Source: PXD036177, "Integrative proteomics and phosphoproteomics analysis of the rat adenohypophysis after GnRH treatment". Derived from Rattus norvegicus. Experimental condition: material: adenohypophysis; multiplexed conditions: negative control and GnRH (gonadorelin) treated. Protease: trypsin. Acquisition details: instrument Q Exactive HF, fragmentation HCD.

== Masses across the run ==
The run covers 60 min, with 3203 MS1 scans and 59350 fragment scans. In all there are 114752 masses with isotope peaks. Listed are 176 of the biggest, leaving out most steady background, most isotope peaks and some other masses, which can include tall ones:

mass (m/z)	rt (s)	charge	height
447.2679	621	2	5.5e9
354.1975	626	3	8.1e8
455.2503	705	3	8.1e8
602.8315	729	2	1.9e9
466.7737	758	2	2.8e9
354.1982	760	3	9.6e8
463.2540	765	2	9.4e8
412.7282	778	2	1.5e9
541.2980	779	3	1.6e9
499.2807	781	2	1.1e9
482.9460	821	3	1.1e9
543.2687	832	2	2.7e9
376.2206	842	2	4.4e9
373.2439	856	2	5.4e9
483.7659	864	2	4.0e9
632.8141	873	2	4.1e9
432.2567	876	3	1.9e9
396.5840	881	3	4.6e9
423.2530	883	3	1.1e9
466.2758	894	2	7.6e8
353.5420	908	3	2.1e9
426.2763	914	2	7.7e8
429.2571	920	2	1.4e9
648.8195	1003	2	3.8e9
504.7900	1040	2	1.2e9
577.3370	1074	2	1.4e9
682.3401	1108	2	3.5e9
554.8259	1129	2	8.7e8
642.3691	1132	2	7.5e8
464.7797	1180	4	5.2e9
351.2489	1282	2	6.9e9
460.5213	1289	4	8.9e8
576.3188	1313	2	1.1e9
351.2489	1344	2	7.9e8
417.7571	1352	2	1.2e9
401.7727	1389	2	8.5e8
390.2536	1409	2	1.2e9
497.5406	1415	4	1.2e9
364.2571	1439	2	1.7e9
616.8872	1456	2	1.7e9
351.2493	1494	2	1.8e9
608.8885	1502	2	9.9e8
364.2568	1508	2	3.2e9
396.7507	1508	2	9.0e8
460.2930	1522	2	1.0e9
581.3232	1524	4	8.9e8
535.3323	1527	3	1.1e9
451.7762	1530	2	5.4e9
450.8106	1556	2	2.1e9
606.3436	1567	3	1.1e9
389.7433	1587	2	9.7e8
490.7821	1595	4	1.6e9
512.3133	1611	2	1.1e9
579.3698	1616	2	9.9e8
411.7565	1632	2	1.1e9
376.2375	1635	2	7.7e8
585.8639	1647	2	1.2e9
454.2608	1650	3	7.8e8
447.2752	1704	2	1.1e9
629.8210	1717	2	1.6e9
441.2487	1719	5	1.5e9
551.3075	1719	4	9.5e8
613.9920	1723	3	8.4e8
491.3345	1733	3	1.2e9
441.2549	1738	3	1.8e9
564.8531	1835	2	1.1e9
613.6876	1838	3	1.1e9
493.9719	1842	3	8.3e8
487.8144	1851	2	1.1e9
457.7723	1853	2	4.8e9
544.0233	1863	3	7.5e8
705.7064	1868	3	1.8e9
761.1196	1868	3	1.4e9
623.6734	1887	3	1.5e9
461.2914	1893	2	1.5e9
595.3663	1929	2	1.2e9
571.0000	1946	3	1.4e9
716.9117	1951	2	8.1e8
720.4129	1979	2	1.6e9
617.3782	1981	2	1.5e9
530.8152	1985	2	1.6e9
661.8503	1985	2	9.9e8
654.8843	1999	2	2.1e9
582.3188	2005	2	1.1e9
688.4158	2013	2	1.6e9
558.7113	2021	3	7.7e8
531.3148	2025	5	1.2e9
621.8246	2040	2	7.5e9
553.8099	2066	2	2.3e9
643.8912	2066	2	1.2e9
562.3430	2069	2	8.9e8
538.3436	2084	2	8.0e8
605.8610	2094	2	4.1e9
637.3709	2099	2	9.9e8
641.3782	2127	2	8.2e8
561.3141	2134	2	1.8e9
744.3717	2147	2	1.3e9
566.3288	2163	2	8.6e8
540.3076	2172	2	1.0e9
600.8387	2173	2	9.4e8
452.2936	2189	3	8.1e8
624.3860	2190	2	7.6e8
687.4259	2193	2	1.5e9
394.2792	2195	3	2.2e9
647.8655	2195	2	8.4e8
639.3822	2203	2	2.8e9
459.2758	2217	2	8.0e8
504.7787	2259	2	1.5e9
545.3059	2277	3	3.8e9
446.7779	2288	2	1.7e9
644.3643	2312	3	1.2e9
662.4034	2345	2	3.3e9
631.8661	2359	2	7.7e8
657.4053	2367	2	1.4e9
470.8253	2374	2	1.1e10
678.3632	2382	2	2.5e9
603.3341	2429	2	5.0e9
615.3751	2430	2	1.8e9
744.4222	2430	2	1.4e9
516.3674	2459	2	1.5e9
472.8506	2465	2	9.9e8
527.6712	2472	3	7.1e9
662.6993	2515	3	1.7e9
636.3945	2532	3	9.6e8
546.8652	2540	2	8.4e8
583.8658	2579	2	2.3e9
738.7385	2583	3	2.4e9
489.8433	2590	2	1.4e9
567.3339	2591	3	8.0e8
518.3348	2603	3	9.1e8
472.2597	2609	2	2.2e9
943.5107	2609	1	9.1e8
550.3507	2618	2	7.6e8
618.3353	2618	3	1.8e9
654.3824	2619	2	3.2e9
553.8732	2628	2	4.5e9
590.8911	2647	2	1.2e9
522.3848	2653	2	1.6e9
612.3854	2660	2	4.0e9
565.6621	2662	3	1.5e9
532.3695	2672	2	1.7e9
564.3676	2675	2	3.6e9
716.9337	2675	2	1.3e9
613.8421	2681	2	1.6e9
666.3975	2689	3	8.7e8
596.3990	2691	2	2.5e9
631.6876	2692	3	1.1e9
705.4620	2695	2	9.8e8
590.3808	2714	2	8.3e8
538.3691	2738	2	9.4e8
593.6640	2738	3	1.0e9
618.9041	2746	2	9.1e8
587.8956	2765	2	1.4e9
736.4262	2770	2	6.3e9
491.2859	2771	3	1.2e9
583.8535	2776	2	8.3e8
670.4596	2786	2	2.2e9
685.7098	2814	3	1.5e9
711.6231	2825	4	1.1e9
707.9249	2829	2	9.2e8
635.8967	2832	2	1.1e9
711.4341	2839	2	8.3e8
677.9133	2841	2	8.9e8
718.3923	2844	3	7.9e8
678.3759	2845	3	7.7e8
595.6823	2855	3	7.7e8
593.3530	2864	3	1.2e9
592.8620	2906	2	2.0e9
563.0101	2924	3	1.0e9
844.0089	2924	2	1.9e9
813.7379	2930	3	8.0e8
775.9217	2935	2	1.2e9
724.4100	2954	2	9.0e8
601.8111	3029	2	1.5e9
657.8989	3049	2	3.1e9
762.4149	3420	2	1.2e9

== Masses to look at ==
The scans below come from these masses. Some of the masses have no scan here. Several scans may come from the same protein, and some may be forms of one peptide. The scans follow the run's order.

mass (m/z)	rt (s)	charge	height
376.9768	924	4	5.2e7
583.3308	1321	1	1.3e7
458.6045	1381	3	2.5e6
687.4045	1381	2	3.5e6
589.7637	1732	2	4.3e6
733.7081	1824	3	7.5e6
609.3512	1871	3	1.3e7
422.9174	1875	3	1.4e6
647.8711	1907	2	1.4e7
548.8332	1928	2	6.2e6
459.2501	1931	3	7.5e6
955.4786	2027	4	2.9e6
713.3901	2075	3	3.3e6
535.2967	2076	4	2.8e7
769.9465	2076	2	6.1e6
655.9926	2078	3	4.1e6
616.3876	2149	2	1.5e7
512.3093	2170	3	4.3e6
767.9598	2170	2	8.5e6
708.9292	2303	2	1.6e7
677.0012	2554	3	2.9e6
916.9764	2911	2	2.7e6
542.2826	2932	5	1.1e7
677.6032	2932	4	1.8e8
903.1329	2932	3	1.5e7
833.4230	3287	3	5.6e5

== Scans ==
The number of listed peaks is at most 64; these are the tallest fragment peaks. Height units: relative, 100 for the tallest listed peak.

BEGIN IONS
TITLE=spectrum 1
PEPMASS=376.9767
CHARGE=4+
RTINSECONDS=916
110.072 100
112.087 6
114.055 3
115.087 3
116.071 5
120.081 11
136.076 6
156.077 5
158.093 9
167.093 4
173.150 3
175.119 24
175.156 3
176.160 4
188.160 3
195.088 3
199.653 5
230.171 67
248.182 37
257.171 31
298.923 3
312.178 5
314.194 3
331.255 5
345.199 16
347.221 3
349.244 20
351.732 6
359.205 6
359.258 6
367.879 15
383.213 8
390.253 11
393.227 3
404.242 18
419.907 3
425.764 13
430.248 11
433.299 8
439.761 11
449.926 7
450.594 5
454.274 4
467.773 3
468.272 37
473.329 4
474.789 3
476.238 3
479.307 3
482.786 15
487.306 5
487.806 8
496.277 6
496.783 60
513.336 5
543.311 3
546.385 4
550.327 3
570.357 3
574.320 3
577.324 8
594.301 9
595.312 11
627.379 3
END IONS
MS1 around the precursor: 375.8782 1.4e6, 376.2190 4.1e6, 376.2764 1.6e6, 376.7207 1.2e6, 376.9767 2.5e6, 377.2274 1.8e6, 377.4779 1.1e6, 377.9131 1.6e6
Peptide call: unknown

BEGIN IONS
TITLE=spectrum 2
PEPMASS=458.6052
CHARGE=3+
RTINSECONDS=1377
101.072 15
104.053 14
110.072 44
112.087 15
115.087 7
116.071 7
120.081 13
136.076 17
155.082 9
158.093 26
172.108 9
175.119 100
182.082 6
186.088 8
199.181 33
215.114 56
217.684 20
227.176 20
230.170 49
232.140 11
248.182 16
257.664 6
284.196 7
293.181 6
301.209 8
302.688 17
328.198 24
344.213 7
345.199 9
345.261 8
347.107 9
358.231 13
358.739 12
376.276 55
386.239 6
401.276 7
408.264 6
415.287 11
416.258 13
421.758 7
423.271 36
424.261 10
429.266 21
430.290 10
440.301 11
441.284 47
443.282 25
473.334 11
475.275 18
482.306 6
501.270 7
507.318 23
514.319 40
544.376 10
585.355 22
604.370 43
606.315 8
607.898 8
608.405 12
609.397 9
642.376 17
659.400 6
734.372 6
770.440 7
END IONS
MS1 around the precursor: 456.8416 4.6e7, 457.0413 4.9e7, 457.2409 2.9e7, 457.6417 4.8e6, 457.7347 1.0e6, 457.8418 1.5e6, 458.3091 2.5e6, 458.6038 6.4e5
Peptide call: [TMT6plex]-NVAAGQPMK[TMT6plex]
Confidence: 99%
Runners-up: none found
Peak labels: 101.072 immonium Q | 104.053 immonium M | 230.170 tag ion | 302.688 y3(2+) | 344.213 b1 | 376.276 y1 | 415.287 a2 | 443.282 b2 | 507.318 y2 | 514.319 b3 | 585.355 b4 | 604.370 y3 | 642.376 b5 | 770.440 b6

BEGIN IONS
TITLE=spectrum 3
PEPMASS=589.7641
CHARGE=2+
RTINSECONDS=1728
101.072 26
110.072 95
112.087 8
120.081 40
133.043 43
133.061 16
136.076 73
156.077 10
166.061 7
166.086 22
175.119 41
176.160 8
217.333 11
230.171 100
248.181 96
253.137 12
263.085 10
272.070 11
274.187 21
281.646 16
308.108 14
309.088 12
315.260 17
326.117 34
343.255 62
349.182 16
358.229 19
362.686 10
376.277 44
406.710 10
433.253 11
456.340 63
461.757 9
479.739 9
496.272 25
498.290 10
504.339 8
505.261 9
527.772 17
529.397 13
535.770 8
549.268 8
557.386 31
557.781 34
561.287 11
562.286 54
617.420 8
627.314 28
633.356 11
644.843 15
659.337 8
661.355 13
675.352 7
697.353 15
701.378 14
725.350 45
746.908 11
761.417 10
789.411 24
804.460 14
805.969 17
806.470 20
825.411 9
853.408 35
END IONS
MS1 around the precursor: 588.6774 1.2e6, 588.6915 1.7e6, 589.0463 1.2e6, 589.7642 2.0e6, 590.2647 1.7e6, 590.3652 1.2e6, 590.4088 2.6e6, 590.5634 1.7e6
Peptide call: [TMT6plex]-QM[Oxidation]GYQC[Carbamidomethyl]F
Confidence: 99%
Runners-up: none found
Peak labels: 101.072 immonium Q | 120.081 immonium F | 133.043 immonium C(cam) | 136.076 immonium Y | 166.086 y1 | 230.171 tag ion | 308.108 y2-H2O | 326.117 y2 | 358.229 b1 | 498.290 b3-CH4SO | 505.261 b2 | 562.286 b3 | 661.355 b4-CH4SO | 697.353 a4 | 725.350 b4 | 789.411 b5-CH4SO | 825.411 a5 | 853.408 b5

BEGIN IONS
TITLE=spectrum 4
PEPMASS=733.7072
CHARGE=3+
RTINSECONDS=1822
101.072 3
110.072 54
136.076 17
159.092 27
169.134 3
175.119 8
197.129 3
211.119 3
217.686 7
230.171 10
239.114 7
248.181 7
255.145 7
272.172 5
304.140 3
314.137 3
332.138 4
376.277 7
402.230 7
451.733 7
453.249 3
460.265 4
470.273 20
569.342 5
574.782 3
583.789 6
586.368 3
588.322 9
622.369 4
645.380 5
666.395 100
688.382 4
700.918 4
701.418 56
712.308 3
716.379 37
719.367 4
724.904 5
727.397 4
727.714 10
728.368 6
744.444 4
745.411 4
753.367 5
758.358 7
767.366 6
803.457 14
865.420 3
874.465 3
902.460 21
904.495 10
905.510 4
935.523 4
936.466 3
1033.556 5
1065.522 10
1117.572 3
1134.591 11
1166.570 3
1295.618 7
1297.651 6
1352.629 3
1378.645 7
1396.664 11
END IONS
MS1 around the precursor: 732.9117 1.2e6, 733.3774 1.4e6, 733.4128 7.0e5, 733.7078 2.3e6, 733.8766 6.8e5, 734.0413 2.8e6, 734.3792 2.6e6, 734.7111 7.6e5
Peptide call: [TMT6plex]-ETQQWYTETHPVPTPR
Confidence: 99%
Runners-up: none found
Peak labels: 101.072 immonium Q | 110.072 immonium H | 136.076 immonium Y | 159.092 immonium W | 169.134 int(PV-CO) | 175.119 y1 | 197.129 int(PV) | 211.119 int(TH-CO) | 230.171 tag ion | 239.114 int(TH) | 255.145 y2-NH3 | 272.172 y2 | 402.230 y7(2+) | 453.249 y4-NH3 | 460.265 b2 | 470.273 y4 | 569.342 y5 | 588.322 b3 | 666.395 y6 | 688.382 a4 | 716.379 b4 | 758.358 b10-H2O(2+) | 767.366 b10(2+) | 803.457 y7 | 865.420 b12(2+) | 874.465 a5 | 902.460 b5 | 904.495 y8 | 1033.556 y9 | 1065.522 b6 | 1117.572 y10-NH3 | 1134.591 y10 | 1166.570 b7 | 1295.618 b8 | 1297.651 y11 | 1378.645 b9-H2O | 1396.664 b9

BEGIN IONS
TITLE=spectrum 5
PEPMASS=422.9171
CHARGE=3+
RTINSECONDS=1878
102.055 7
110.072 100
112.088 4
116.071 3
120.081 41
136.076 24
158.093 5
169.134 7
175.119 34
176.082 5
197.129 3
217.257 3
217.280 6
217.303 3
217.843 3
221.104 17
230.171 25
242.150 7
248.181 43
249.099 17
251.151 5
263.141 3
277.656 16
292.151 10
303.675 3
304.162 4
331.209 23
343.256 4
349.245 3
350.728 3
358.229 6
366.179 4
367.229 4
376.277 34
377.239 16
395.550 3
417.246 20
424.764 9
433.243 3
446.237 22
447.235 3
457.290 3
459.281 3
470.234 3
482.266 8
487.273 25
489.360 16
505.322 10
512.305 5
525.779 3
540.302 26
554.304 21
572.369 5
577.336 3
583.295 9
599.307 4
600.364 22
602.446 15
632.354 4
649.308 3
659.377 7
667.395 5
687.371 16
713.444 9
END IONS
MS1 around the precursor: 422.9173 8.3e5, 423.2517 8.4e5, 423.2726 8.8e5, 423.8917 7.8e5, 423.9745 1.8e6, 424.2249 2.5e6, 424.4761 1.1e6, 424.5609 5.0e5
Peptide call: [TMT6plex]-GAELLHLER
Confidence: 99%
Runners-up: none found
Peak labels: 102.055 immonium E | 110.072 immonium H | 112.088 immonium R-NH3 | 158.093 y1-NH3 | 175.119 y1 | 230.171 tag ion | 277.656 y4(2+) | 304.162 y2 | 358.229 b2 | 417.246 y3 | 459.281 a3 | 482.266 y8-NH3(2+) | 487.273 b3 | 554.304 y4 | 600.364 b4 | 667.395 y5 | 713.444 b5
Apparently also in the isolation window: [TMT6plex]-FYFHDGVR (3+, m/z 423.89): 331.209 y3 | 446.237 y4 | 540.302 b2 | 583.295 y5 | 687.371 b3

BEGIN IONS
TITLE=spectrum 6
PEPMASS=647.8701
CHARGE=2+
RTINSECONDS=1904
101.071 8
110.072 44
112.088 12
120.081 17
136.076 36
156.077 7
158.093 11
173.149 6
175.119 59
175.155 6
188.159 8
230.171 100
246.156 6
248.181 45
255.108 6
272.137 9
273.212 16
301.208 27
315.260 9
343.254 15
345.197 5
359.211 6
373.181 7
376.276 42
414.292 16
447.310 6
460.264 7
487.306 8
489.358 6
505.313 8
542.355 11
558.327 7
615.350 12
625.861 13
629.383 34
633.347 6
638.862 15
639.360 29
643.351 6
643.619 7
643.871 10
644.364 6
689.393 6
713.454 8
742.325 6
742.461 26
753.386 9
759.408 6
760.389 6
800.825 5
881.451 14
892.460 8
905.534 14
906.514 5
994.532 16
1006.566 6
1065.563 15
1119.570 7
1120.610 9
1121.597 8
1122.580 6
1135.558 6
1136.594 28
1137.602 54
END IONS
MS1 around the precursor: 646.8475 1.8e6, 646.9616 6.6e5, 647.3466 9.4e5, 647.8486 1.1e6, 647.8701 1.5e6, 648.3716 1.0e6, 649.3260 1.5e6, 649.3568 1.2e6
Peptide call: [TMT6plex]-ALQSLYTNR
Confidence: 99%
Runners-up: none found
Peak labels: 101.071 immonium Q | 112.088 immonium R-NH3 | 136.076 immonium Y | 158.093 y1-NH3 | 175.119 y1 | 230.171 tag ion | 272.137 y2-NH3 | 273.212 a1 | 301.208 b1 | 373.181 y3-NH3 | 414.292 b2 | 542.355 b3 | 629.383 b4 | 638.862 precursor-H2O(2+) | 639.360 precursor-NH3(2+) | 742.461 b5 | 753.386 y6 | 881.451 y7 | 905.534 b6 | 994.532 y8 | 1006.566 b7 | 1120.610 b8

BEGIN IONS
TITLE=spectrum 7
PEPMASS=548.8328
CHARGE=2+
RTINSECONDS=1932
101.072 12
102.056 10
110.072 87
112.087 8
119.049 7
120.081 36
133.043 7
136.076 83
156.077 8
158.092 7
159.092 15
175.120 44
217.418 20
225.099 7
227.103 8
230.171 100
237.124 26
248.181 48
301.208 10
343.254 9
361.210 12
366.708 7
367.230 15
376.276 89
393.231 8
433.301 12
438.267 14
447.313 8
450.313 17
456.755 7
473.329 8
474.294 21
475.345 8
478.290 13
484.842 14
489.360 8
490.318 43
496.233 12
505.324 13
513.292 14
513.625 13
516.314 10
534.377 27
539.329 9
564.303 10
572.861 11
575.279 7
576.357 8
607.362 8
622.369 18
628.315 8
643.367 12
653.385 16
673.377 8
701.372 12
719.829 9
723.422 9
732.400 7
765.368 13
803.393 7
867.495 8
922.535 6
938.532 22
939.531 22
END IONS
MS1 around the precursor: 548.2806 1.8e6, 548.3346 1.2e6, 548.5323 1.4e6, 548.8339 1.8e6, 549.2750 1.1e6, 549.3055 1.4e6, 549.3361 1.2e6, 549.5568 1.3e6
Peptide call: [TMT6plex]-YTLITTR
Confidence: 80%
Runners-up: none found
Peak labels: 112.087 immonium R-NH3 | 136.076 immonium Y | 158.092 y1-NH3 | 175.120 y1 | 230.171 tag ion | 393.231 b1 | 607.362 b3 | 922.535 b6

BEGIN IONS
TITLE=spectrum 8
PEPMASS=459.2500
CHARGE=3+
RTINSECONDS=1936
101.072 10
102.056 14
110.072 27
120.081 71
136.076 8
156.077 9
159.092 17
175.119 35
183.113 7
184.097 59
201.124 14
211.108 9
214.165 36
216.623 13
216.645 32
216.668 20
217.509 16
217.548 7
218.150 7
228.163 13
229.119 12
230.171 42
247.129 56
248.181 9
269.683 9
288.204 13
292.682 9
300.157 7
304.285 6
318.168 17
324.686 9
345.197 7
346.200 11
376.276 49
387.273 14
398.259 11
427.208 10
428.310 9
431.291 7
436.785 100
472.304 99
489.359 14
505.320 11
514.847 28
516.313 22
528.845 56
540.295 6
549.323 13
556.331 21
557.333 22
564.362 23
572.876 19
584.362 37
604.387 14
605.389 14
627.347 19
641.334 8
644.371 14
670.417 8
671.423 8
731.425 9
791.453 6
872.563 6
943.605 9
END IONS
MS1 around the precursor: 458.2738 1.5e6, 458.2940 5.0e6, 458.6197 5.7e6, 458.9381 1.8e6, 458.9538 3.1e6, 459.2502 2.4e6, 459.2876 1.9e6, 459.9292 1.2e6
Peptide call: [TMT6plex]-YVGWTLHDR
Confidence: 90%
Runners-up: none found
Peak labels: 110.072 immonium H | 136.076 immonium Y | 159.092 immonium W | 175.119 y1 | 230.171 tag ion | 427.208 y3 | 540.295 y4 | 549.323 b3 | 641.334 y5

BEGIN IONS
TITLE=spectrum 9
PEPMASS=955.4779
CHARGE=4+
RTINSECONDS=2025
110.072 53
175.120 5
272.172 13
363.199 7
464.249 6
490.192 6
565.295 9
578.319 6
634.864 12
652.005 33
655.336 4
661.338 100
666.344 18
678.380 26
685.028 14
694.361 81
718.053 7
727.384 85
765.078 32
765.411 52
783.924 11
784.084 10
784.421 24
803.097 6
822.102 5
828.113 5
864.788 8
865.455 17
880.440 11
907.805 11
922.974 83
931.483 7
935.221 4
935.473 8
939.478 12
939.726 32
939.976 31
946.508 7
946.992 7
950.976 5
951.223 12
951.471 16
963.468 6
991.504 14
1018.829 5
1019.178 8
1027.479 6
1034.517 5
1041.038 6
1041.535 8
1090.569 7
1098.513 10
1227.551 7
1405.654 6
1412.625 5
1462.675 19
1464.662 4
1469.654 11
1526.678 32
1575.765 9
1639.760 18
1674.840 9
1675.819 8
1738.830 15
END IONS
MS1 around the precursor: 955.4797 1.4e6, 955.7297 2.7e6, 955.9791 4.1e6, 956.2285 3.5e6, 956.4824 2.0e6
Peptide call: [TMT6plex]-TERPVNSAALSPNYDHVVLGGGQEAM[Oxidation]DVTTTSTR
Confidence: 99%
Runners-up: none found
Peak labels: 110.072 immonium H | 175.120 y1 | 363.199 y3 | 464.249 y4 | 490.192 int(PNYD) | 565.295 y5 | 578.319 b9(2+) | 634.864 b10(2+) | 661.338 b16(3+) | 666.344 y6 | 678.380 b11(2+) | 694.361 b17(3+) | 727.384 b18(3+) | 765.078 b19(3+) | 765.411 y7 | 783.924 b13(2+) | 784.084 b20(3+) | 784.421 b20(3+) isotope | 803.097 b21(3+) | 822.102 b22(3+) | 864.788 b23(3+) | 865.455 b14(2+) | 880.440 y8 | 907.805 b24(3+) | 922.974 b15(2+) | 931.483 b25(3+) | 939.478 precursor-CH4SO(4+) | 939.726 precursor-CH4SO(4+) isotope | 939.976 precursor-CH4SO(4+) 2nd isotope | 950.976 precursor-H2O(4+) | 951.223 precursor-NH3(4+) | 951.471 precursor-NH3(4+) isotope | 991.504 b16(2+) | 1018.829 b27(3+) | 1027.479 y9 | 1034.517 y10-CH4SO | 1041.038 b17(2+) | 1041.535 b17(2+) isotope | 1090.569 b18(2+) | 1098.513 y10 | 1227.551 y11 | 1405.654 y14-CH4SO | 1412.625 y13 | 1462.675 y15-CH4SO | 1469.654 y14 | 1526.678 y15 | 1575.765 y16-CH4SO | 1639.760 y16 | 1674.840 y17-CH4SO | 1738.830 y17

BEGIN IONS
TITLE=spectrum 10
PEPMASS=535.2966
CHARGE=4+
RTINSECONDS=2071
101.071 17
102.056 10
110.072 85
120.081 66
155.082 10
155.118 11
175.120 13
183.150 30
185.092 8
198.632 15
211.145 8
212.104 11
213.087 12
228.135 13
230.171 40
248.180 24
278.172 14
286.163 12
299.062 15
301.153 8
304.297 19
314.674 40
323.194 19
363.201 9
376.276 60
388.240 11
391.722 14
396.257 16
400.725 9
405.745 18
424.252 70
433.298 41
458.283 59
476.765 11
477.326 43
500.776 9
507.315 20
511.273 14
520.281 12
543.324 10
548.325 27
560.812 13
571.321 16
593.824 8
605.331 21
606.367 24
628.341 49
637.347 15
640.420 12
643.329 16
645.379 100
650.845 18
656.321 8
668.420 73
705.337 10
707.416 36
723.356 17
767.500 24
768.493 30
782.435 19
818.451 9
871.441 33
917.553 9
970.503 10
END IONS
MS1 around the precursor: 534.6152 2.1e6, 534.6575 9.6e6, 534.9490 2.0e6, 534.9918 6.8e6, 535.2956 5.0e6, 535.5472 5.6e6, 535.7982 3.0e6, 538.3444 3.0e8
Peptide call: [TMT6plex]-GHFGPINSVAFHPDGK[TMT6plex]
Confidence: 99%
Runners-up: none found
Peak labels: 110.072 immonium H | 120.081 immonium F | 155.082 int(GP) | 183.150 int(PI-CO) | 185.092 int(PD-CO) | 211.145 int(PI) | 213.087 int(PD) | 228.135 int(IN) | 230.171 tag ion | 286.163 b3(2+) | 301.153 int(NSV) | 314.674 b4(2+) | 323.194 y4(2+) | 363.201 b5(2+) | 376.276 y1 | 391.722 y5(2+) | 396.257 a2 | 424.252 b2 | 433.298 y2 | 476.765 b7(2+) | 500.776 y7(2+) | 511.273 b8-H2O(2+) | 520.281 b8(2+) | 543.324 a3 | 548.325 y3 | 560.812 b9-H2O(2+) | 571.321 b3 | 593.824 y9(2+) | 605.331 b10(2+) | 628.341 b4 | 645.379 y4 | 650.845 y10(2+) | 782.435 y5

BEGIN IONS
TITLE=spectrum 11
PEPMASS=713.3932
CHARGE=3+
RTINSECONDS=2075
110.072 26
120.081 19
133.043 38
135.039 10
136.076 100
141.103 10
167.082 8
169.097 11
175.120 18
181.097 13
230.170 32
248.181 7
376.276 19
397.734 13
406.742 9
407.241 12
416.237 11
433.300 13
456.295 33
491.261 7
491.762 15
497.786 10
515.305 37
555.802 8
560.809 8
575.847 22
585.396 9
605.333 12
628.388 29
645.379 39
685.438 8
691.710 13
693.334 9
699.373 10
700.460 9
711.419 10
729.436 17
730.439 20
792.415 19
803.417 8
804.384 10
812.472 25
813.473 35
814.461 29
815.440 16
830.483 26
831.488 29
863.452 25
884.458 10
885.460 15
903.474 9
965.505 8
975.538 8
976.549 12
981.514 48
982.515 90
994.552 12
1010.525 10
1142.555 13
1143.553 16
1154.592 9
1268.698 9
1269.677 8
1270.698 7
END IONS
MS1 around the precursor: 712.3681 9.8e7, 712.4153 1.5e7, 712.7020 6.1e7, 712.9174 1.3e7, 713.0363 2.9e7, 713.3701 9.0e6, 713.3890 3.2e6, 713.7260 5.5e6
Same neutral mass as scan 10, at another charge and at about the same time. The peaks in common include that scan's b10(2+), y1, y2 and y4.
Peptide call: [TMT6plex]-GHFGPINSVAFHPDGK[TMT6plex]
Confidence: 90%
Runners-up: none found
Peak labels: 110.072 immonium H | 120.081 immonium F | 230.170 tag ion | 376.276 y1 | 433.300 y2 | 491.762 y7-H2O(2+) | 560.809 b9-H2O(2+) | 605.333 b10(2+) | 645.379 y4 | 982.515 y7-H2O
Apparently also in the isolation window: [TMT6plex]-GEVITTYC[Carbamidomethyl]PANNEPIAR (3+, m/z 712.03): 175.120 y1 | 416.237 b2 | 456.295 y4 | 515.305 b3 | 628.388 b4 | 729.436 b5 | 830.483 b6 | 884.458 y8 | 981.514 y9

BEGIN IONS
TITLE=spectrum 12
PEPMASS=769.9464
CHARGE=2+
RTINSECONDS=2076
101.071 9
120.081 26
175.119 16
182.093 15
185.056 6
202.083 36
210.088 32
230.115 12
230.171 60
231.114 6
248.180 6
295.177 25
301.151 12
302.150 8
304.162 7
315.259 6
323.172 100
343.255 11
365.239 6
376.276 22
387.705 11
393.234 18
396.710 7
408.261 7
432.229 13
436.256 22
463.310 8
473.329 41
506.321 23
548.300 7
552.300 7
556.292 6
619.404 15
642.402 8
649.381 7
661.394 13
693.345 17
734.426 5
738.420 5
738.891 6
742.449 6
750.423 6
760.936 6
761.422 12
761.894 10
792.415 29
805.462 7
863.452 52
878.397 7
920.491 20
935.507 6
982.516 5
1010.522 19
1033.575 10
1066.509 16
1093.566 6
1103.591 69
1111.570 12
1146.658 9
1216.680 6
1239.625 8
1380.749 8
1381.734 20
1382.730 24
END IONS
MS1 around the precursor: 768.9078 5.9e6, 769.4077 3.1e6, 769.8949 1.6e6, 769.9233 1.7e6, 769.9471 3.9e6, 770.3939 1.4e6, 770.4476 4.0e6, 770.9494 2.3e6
Peptide call: [TMT6plex]-YLIGEQTEK[TMT6plex]
Confidence: 99%
Runners-up: none found
Peak labels: 101.071 immonium Q | 230.171 tag ion | 365.239 a1 | 376.276 y1 | 393.234 b1 | 506.321 b2 | 619.404 b3 | 734.426 y4 | 760.936 precursor-H2O(2+) | 805.462 b5 | 920.491 y6 | 1033.575 y7 | 1146.658 y8

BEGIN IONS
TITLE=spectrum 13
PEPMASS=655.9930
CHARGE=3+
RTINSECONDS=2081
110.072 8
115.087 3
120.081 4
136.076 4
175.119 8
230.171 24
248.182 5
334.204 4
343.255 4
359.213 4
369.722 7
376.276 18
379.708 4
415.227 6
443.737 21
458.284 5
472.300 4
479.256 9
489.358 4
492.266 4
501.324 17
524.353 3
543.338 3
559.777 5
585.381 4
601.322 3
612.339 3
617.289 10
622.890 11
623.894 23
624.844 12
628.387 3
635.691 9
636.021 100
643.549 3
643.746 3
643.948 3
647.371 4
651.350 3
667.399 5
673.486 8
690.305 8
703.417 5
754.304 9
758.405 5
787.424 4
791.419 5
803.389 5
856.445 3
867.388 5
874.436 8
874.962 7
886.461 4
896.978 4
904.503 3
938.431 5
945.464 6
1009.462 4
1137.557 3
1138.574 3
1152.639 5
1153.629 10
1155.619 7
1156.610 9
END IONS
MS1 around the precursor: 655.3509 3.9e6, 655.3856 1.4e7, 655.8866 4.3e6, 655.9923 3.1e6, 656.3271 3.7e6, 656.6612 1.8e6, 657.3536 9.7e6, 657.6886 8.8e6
Peptide call: [TMT6plex]-ASLPC[Carbamidomethyl]AGAAALSM[Oxidation]ESER
Confidence: 90%
Runners-up: none found
Peak labels: 175.119 y1 | 230.171 tag ion | 501.324 b3 | 690.305 y6-CH4SO | 754.304 y6 | 758.405 b5 | 803.389 y7-CH4SO | 867.388 y7 | 886.461 b7 | 938.431 y8 | 945.464 y9-CH4SO | 1009.462 y9

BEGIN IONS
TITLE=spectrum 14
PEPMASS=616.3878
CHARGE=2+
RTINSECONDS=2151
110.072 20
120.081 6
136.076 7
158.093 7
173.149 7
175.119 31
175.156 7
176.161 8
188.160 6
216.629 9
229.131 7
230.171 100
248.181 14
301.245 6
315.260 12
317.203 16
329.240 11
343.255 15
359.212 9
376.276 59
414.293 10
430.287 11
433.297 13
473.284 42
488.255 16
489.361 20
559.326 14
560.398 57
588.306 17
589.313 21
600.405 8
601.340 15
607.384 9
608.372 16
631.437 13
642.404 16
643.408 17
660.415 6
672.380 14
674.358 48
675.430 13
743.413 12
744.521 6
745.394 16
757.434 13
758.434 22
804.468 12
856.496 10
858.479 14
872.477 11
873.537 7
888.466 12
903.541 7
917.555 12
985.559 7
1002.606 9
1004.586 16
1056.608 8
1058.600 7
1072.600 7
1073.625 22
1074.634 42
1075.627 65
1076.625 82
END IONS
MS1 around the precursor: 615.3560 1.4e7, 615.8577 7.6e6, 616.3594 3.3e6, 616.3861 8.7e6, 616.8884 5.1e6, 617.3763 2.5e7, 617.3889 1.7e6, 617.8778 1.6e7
Peptide call: [TMT6plex]-ELEAALK[TMT6plex]
Confidence: 30%
Runners-up: [TMT6plex]-VLLEDGK[TMT6plex] 15%
Peak labels (first sequence): 230.171 tag ion | 359.212 b1 | 376.276 y1 | 489.361 y2 | 560.398 y3 | 601.340 b3 | 607.384 precursor-H2O(2+) | 631.437 y4 | 672.380 b4 | 743.413 b5 | 856.496 b6

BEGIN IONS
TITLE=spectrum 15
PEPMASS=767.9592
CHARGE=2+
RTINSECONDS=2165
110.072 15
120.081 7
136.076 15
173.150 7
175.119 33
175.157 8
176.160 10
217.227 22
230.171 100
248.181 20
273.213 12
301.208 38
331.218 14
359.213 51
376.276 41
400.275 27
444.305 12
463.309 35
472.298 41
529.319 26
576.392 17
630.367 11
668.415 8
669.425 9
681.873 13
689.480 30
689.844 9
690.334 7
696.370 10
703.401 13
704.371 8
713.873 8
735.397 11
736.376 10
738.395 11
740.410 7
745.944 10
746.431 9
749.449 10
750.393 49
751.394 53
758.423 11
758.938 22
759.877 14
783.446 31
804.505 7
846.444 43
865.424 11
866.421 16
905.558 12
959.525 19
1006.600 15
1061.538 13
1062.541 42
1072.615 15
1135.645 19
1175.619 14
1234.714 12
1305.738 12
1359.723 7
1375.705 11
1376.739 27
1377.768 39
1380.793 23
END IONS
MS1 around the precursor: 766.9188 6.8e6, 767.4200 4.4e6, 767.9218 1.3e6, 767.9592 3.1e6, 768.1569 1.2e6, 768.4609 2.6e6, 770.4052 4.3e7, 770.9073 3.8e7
Peptide call: [TMT6plex]-AVETTDIISK[TMT6plex]
Confidence: 99%
Runners-up: none found
Peak labels: 230.171 tag ion | 273.213 a1 | 301.208 b1 | 376.276 y1 | 400.275 b2 | 463.309 y2 | 529.319 b3 | 576.392 y3 | 630.367 b4 | 689.480 y4 | 804.505 y5 | 846.444 b6 | 905.558 y6 | 959.525 b7 | 1006.600 y7 | 1072.615 b8 | 1135.645 y8 | 1234.714 y9

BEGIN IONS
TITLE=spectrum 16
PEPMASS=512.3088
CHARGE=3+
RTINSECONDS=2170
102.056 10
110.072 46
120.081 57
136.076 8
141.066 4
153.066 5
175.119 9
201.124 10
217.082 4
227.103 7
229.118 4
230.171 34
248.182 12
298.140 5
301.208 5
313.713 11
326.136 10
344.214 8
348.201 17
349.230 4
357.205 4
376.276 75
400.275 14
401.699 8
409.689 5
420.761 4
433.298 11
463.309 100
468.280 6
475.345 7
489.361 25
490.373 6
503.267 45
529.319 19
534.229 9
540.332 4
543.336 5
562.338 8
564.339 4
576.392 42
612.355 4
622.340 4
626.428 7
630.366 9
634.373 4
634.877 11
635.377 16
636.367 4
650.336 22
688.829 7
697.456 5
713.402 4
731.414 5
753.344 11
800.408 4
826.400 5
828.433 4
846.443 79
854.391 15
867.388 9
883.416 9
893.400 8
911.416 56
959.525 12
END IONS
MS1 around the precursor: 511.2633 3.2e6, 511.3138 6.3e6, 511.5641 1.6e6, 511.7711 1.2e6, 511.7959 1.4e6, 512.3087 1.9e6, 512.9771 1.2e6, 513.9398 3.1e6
Same neutral mass as scan 15, at another charge and at about the same time. The peaks in common include scan 15's b2, b3, b4, b6, b7, y1, y2 and y3.
Peptide call: [TMT6plex]-AVETTDIISK[TMT6plex]
Confidence: 99%
Runners-up: none found
Peak labels: 102.056 immonium E | 230.171 tag ion | 301.208 b1 | 376.276 y1 | 400.275 b2 | 463.309 y2 | 529.319 b3 | 576.392 y3 | 612.355 b4-H2O | 630.366 b4 | 713.402 b5-H2O | 731.414 b5 | 828.433 b6-H2O | 846.443 b6 | 959.525 b7

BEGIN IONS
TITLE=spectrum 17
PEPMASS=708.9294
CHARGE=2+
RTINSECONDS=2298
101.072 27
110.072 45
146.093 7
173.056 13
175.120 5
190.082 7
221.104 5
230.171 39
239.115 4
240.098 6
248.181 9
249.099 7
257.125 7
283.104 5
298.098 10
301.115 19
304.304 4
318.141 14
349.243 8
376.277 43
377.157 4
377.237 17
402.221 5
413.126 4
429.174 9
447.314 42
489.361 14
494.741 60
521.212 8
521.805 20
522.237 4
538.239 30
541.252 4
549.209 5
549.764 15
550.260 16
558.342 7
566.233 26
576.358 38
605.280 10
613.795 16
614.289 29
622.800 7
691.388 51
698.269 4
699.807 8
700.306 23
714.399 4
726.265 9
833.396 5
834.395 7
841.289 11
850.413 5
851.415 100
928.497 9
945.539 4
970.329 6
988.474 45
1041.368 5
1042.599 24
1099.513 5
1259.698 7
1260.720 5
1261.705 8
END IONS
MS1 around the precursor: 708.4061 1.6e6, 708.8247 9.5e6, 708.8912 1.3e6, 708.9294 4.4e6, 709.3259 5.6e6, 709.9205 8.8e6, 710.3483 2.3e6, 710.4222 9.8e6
Peptide call: [TMT6plex]-GDVNVVDLK[TMT6plex]
Confidence: 90%
Runners-up: none found
Peak labels: 230.171 tag ion | 376.277 y1 | 402.221 b2 | 489.361 y2 | 714.399 b5 | 928.497 b7

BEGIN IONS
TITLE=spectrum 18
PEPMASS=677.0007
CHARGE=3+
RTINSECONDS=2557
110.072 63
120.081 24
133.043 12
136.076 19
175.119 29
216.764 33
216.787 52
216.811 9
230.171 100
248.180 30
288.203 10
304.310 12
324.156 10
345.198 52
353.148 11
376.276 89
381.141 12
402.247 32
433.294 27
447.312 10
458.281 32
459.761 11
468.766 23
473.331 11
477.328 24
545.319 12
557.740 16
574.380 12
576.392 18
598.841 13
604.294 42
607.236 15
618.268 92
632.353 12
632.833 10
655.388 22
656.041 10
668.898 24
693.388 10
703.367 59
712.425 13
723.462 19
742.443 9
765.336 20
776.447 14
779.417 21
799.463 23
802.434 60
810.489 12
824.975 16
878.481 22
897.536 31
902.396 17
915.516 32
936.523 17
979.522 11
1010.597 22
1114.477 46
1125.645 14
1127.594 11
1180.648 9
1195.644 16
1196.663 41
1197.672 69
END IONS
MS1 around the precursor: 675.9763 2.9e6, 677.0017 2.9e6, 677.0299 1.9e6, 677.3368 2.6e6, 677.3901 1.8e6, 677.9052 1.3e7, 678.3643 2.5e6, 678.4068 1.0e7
Peptide call: [TMT6plex]-DMQVVLPDHFPEC[Carbamidomethyl]GR
Confidence: 99%
Runners-up: none found
Peak labels: 110.072 immonium H | 120.081 immonium F | 133.043 immonium C(cam) | 175.119 y1 | 230.171 tag ion | 345.198 b1 | 557.740 y9(2+) | 604.294 b3 | 618.268 y5 | 632.833 b9(2+) | 703.367 b4 | 765.336 y6 | 802.434 b5 | 902.396 y7 | 915.516 b6 | 1114.477 y9 | 1127.594 b8

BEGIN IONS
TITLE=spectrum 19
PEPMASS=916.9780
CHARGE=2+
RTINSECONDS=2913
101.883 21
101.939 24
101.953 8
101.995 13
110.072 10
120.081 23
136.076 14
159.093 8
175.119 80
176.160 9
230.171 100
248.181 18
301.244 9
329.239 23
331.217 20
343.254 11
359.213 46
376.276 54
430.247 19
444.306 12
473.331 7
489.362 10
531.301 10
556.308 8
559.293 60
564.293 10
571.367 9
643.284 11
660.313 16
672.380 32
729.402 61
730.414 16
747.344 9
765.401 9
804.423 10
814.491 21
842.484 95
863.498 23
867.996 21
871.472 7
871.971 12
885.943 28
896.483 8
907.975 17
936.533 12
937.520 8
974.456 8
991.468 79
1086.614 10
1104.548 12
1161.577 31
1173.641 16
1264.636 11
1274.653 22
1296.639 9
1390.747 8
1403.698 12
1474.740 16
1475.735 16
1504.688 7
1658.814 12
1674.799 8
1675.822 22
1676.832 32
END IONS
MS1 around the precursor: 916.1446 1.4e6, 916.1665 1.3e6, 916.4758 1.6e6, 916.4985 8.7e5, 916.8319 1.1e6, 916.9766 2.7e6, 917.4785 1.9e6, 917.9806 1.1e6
Peptide call: [TMT6plex]-EAELGLPFSPLC[Carbamidomethyl]DR
Confidence: 99%
Runners-up: none found
Peak labels: 120.081 immonium F | 175.119 y1 | 230.171 tag ion | 331.217 a1 | 359.213 b1 | 430.247 b2 | 531.301 a3 | 559.293 b3 | 643.284 y5-NH3 | 660.313 y5 | 672.380 b4 | 729.402 b5 | 747.344 y6 | 814.491 a6 | 842.484 b6 | 907.975 precursor-H2O(2+) | 974.456 y8-NH3 | 991.468 y8 | 1086.614 b8 | 1104.548 y9 | 1161.577 y10 | 1173.641 b9 | 1274.653 y11 | 1403.698 y12 | 1474.740 y13 | 1475.735 y13 isotope | 1658.814 b13

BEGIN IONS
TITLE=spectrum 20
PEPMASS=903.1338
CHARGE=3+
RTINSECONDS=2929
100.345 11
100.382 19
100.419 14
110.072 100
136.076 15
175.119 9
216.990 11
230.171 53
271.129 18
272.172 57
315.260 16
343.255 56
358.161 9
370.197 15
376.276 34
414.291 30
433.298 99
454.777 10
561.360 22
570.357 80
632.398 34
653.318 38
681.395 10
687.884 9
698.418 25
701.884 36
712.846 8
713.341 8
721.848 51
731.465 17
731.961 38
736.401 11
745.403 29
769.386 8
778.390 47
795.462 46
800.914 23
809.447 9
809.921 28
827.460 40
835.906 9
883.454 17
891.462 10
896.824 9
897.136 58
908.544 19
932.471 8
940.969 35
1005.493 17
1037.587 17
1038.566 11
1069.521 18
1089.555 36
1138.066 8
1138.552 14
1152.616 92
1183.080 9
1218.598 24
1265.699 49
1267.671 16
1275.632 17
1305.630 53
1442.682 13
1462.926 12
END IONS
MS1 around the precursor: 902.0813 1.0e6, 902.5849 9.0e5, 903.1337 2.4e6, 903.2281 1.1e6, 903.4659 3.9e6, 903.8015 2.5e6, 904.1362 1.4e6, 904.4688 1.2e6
Peptide call: [TMT6plex]-LAFAYLEDLHSEFDEQHGK[TMT6plex]
Confidence: 99%
Runners-up: none found
Peak labels: 110.072 immonium H | 136.076 immonium Y | 230.171 tag ion | 315.260 a1 | 343.255 b1 | 358.161 int(LED) | 376.276 y1 | 414.291 b2 | 433.298 y2 | 561.360 b3 | 570.357 y3 | 632.398 b4 | 653.318 y9(2+) | 681.395 y4-NH3 | 698.418 y4 | 701.884 b10(2+) | 712.846 y10-H2O(2+) | 713.341 y10-NH3(2+) | 721.848 y10(2+) | 736.401 b11-H2O(2+) | 745.403 b11(2+) | 769.386 y11-H2O(2+) | 778.390 y11(2+) | 795.462 b5 | 800.914 b12-H2O(2+) | 809.447 y5-H2O | 809.921 b12(2+) | 827.460 y5 | 835.906 y12(2+) | 883.454 b13(2+) | 897.136 precursor-H2O(3+) | 908.544 b6 | 940.969 b14(2+) | 1005.493 b15(2+) | 1037.587 b7 | 1069.521 b16(2+) | 1089.555 y7 | 1138.552 y17-H2O(2+) | 1152.616 b8 | 1183.080 y18(2+) | 1218.598 y8 | 1265.699 b9 | 1305.630 y9 | 1442.682 y10

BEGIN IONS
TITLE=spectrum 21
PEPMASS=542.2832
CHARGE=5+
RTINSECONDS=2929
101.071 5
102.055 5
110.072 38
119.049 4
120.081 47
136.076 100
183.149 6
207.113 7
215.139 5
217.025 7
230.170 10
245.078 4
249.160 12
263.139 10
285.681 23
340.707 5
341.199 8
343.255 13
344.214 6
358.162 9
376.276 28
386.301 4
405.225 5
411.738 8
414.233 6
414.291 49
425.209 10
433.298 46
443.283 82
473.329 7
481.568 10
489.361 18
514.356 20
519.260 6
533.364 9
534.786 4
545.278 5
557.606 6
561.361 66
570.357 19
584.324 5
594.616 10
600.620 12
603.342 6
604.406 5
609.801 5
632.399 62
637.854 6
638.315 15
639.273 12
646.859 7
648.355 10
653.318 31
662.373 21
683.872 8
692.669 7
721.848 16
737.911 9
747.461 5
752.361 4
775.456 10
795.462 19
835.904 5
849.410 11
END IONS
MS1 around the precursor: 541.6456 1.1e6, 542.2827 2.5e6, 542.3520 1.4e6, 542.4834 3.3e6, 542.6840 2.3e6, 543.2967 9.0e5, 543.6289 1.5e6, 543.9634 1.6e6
The same neutral mass as scan 20, in a different charge state and at about the same time. The peaks in common include scan 20's b4, b5, y1, y2, y3, y9(2+), y10(2+) and y12(2+).
Peptide call: [TMT6plex]-LAFAYLEDLHSEFDEQHGK[TMT6plex]
Confidence: 99%
Runners-up: none found
Peak labels: 101.071 immonium Q | 102.055 immonium E | 110.072 immonium H | 120.081 immonium F | 136.076 immonium Y | 230.170 tag ion | 245.078 int(ED) | 285.681 y3(2+) | 341.199 y4-NH3(2+) | 343.255 b1 | 358.162 int(LED) | 376.276 y1 | 386.301 a2 | 405.225 y5-H2O(2+) | 414.233 y5(2+) | 414.291 b2 | 433.298 y2 | 481.568 y10(3+) | 519.260 y11(3+) | 533.364 a3 | 545.278 y7(2+) | 557.606 y12(3+) | 561.361 b3 | 570.357 y3 | 600.620 y13(3+) | 604.406 a4 | 609.801 y8(2+) | 632.399 b4 | 638.315 y14(3+) | 653.318 y9(2+) | 692.669 y15(3+) | 721.848 y10(2+) | 795.462 b5 | 835.904 y12(2+)

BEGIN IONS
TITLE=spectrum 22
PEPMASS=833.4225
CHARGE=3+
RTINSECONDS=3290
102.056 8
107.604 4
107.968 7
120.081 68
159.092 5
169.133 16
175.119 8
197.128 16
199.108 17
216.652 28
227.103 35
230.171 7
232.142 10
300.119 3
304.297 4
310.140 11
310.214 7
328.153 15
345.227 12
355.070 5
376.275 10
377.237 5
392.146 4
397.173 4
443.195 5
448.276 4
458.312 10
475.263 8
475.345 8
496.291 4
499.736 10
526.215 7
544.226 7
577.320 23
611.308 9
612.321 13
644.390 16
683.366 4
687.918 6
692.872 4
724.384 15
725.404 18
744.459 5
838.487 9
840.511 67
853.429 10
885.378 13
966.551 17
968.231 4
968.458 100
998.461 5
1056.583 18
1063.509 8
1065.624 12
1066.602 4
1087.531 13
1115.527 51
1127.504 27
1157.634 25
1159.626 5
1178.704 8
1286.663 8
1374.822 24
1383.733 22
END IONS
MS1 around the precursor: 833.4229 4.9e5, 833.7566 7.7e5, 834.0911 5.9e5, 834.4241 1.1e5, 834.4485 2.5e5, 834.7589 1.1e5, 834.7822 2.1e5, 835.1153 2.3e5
Peptide call: [TMT6plex]-FAEFEDFPETSEPVWILGR
Confidence: 99%
Runners-up: none found
Peak labels: 102.056 immonium E | 120.081 immonium F | 159.092 immonium W | 169.133 int(PV-CO) | 175.119 y1 | 197.128 int(PV) | 199.108 int(PE-CO) | 227.103 int(PE) | 230.171 tag ion | 232.142 y2 | 310.140 int(PET-H2O) | 328.153 int(PET) | 345.227 y3 | 377.237 b1 | 392.146 int(FED) | 448.276 b2 | 458.312 y4 | 496.291 int(PVWI) | 544.226 int(PETSE) | 577.320 b3 | 644.390 y5 | 683.366 y12-H2O(2+) | 724.384 b4 | 840.511 y7 | 853.429 b5 | 968.458 b6 | 1056.583 y9 | 1087.531 a7 | 1115.527 b7 | 1157.634 y10 | 1286.663 y11 | 1383.733 y12

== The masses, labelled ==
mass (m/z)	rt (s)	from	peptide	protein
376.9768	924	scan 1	not assigned	-
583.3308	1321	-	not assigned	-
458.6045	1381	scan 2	[TMT6plex]-NVAAGQPMK[TMT6plex]	Nemf
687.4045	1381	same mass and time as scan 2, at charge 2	[TMT6plex]-NVAAGQPMK[TMT6plex]	Nemf
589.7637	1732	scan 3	[TMT6plex]-QM[Oxidation]GYQC[Carbamidomethyl]F	Eif3i
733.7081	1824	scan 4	[TMT6plex]-ETQQWYTETHPVPTPR	Sema4b
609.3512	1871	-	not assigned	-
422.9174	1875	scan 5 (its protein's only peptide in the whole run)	[TMT6plex]-GAELLHLER	Dgkh (rests on one peptide)
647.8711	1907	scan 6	[TMT6plex]-ALQSLYTNR	Stag1
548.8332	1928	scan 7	[TMT6plex]-YTLITTR (uncertain)	Oxr1, if the peptide is right
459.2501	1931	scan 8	[TMT6plex]-YVGWTLHDR	Stag1
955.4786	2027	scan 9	[TMT6plex]-TERPVNSAALSPNYDHVVLGGGQEAM[Oxidation]DVTTTSTR	Eif3i
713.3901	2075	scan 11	[TMT6plex]-GHFGPINSVAFHPDGK[TMT6plex]	Eif3i
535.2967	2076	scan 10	[TMT6plex]-GHFGPINSVAFHPDGK[TMT6plex]	Eif3i
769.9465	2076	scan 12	[TMT6plex]-YLIGEQTEK[TMT6plex]	Pde1a
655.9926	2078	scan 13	[TMT6plex]-ASLPC[Carbamidomethyl]AGAAALSM[Oxidation]ESER	Atg4b
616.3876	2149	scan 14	[TMT6plex]-ELEAALK[TMT6plex] (only a guess)	-
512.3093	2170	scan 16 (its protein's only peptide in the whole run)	[TMT6plex]-AVETTDIISK[TMT6plex]	Pgam5 (rests on one peptide)
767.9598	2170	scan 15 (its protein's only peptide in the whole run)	[TMT6plex]-AVETTDIISK[TMT6plex]	Pgam5 (rests on one peptide)
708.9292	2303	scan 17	[TMT6plex]-GDVNVVDLK[TMT6plex]	Pde1a
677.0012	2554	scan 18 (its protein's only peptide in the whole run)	[TMT6plex]-DMQVVLPDHFPEC[Carbamidomethyl]GR	Kctd12b (rests on one peptide)
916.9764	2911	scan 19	[TMT6plex]-EAELGLPFSPLC[Carbamidomethyl]DR	Pde1a (or a close relative)
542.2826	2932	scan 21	[TMT6plex]-LAFAYLEDLHSEFDEQHGK[TMT6plex]	Sec22b
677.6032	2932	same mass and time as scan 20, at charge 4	[TMT6plex]-LAFAYLEDLHSEFDEQHGK[TMT6plex]	Sec22b
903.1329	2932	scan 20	[TMT6plex]-LAFAYLEDLHSEFDEQHGK[TMT6plex]	Sec22b
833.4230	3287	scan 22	[TMT6plex]-FAEFEDFPETSEPVWILGR	Atg4b

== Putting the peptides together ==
- Scans 3, 9, 10 and 11: 3 peptides of Eukaryotic translation initiation factor 3 subunit I (Eif3i, B0BNA7). These scans cover residues 115-121, 228-261 and 283-298 of its 325 residues.
- Scans 6 and 8: 2 peptides of Cohesin subunit SA (Stag1, A0A8I6ADB5). These scans cover residues 335-343 and 354-362 of its 1259 residues.
- Scans 12, 17 and 19: 3 peptides of Phosphodiesterase (Pde1a, A0A8I5Y792). These scans cover residues 41-49, 68-76 and 418-431 of its 565 residues. 1 of the peptides could also come from a close relative.
- Scans 13 and 22: 2 peptides of Cysteine protease ATG4B (Atg4b, A0A0G2QC33). These scans cover residues 13-31 and 185-201 of its 393 residues.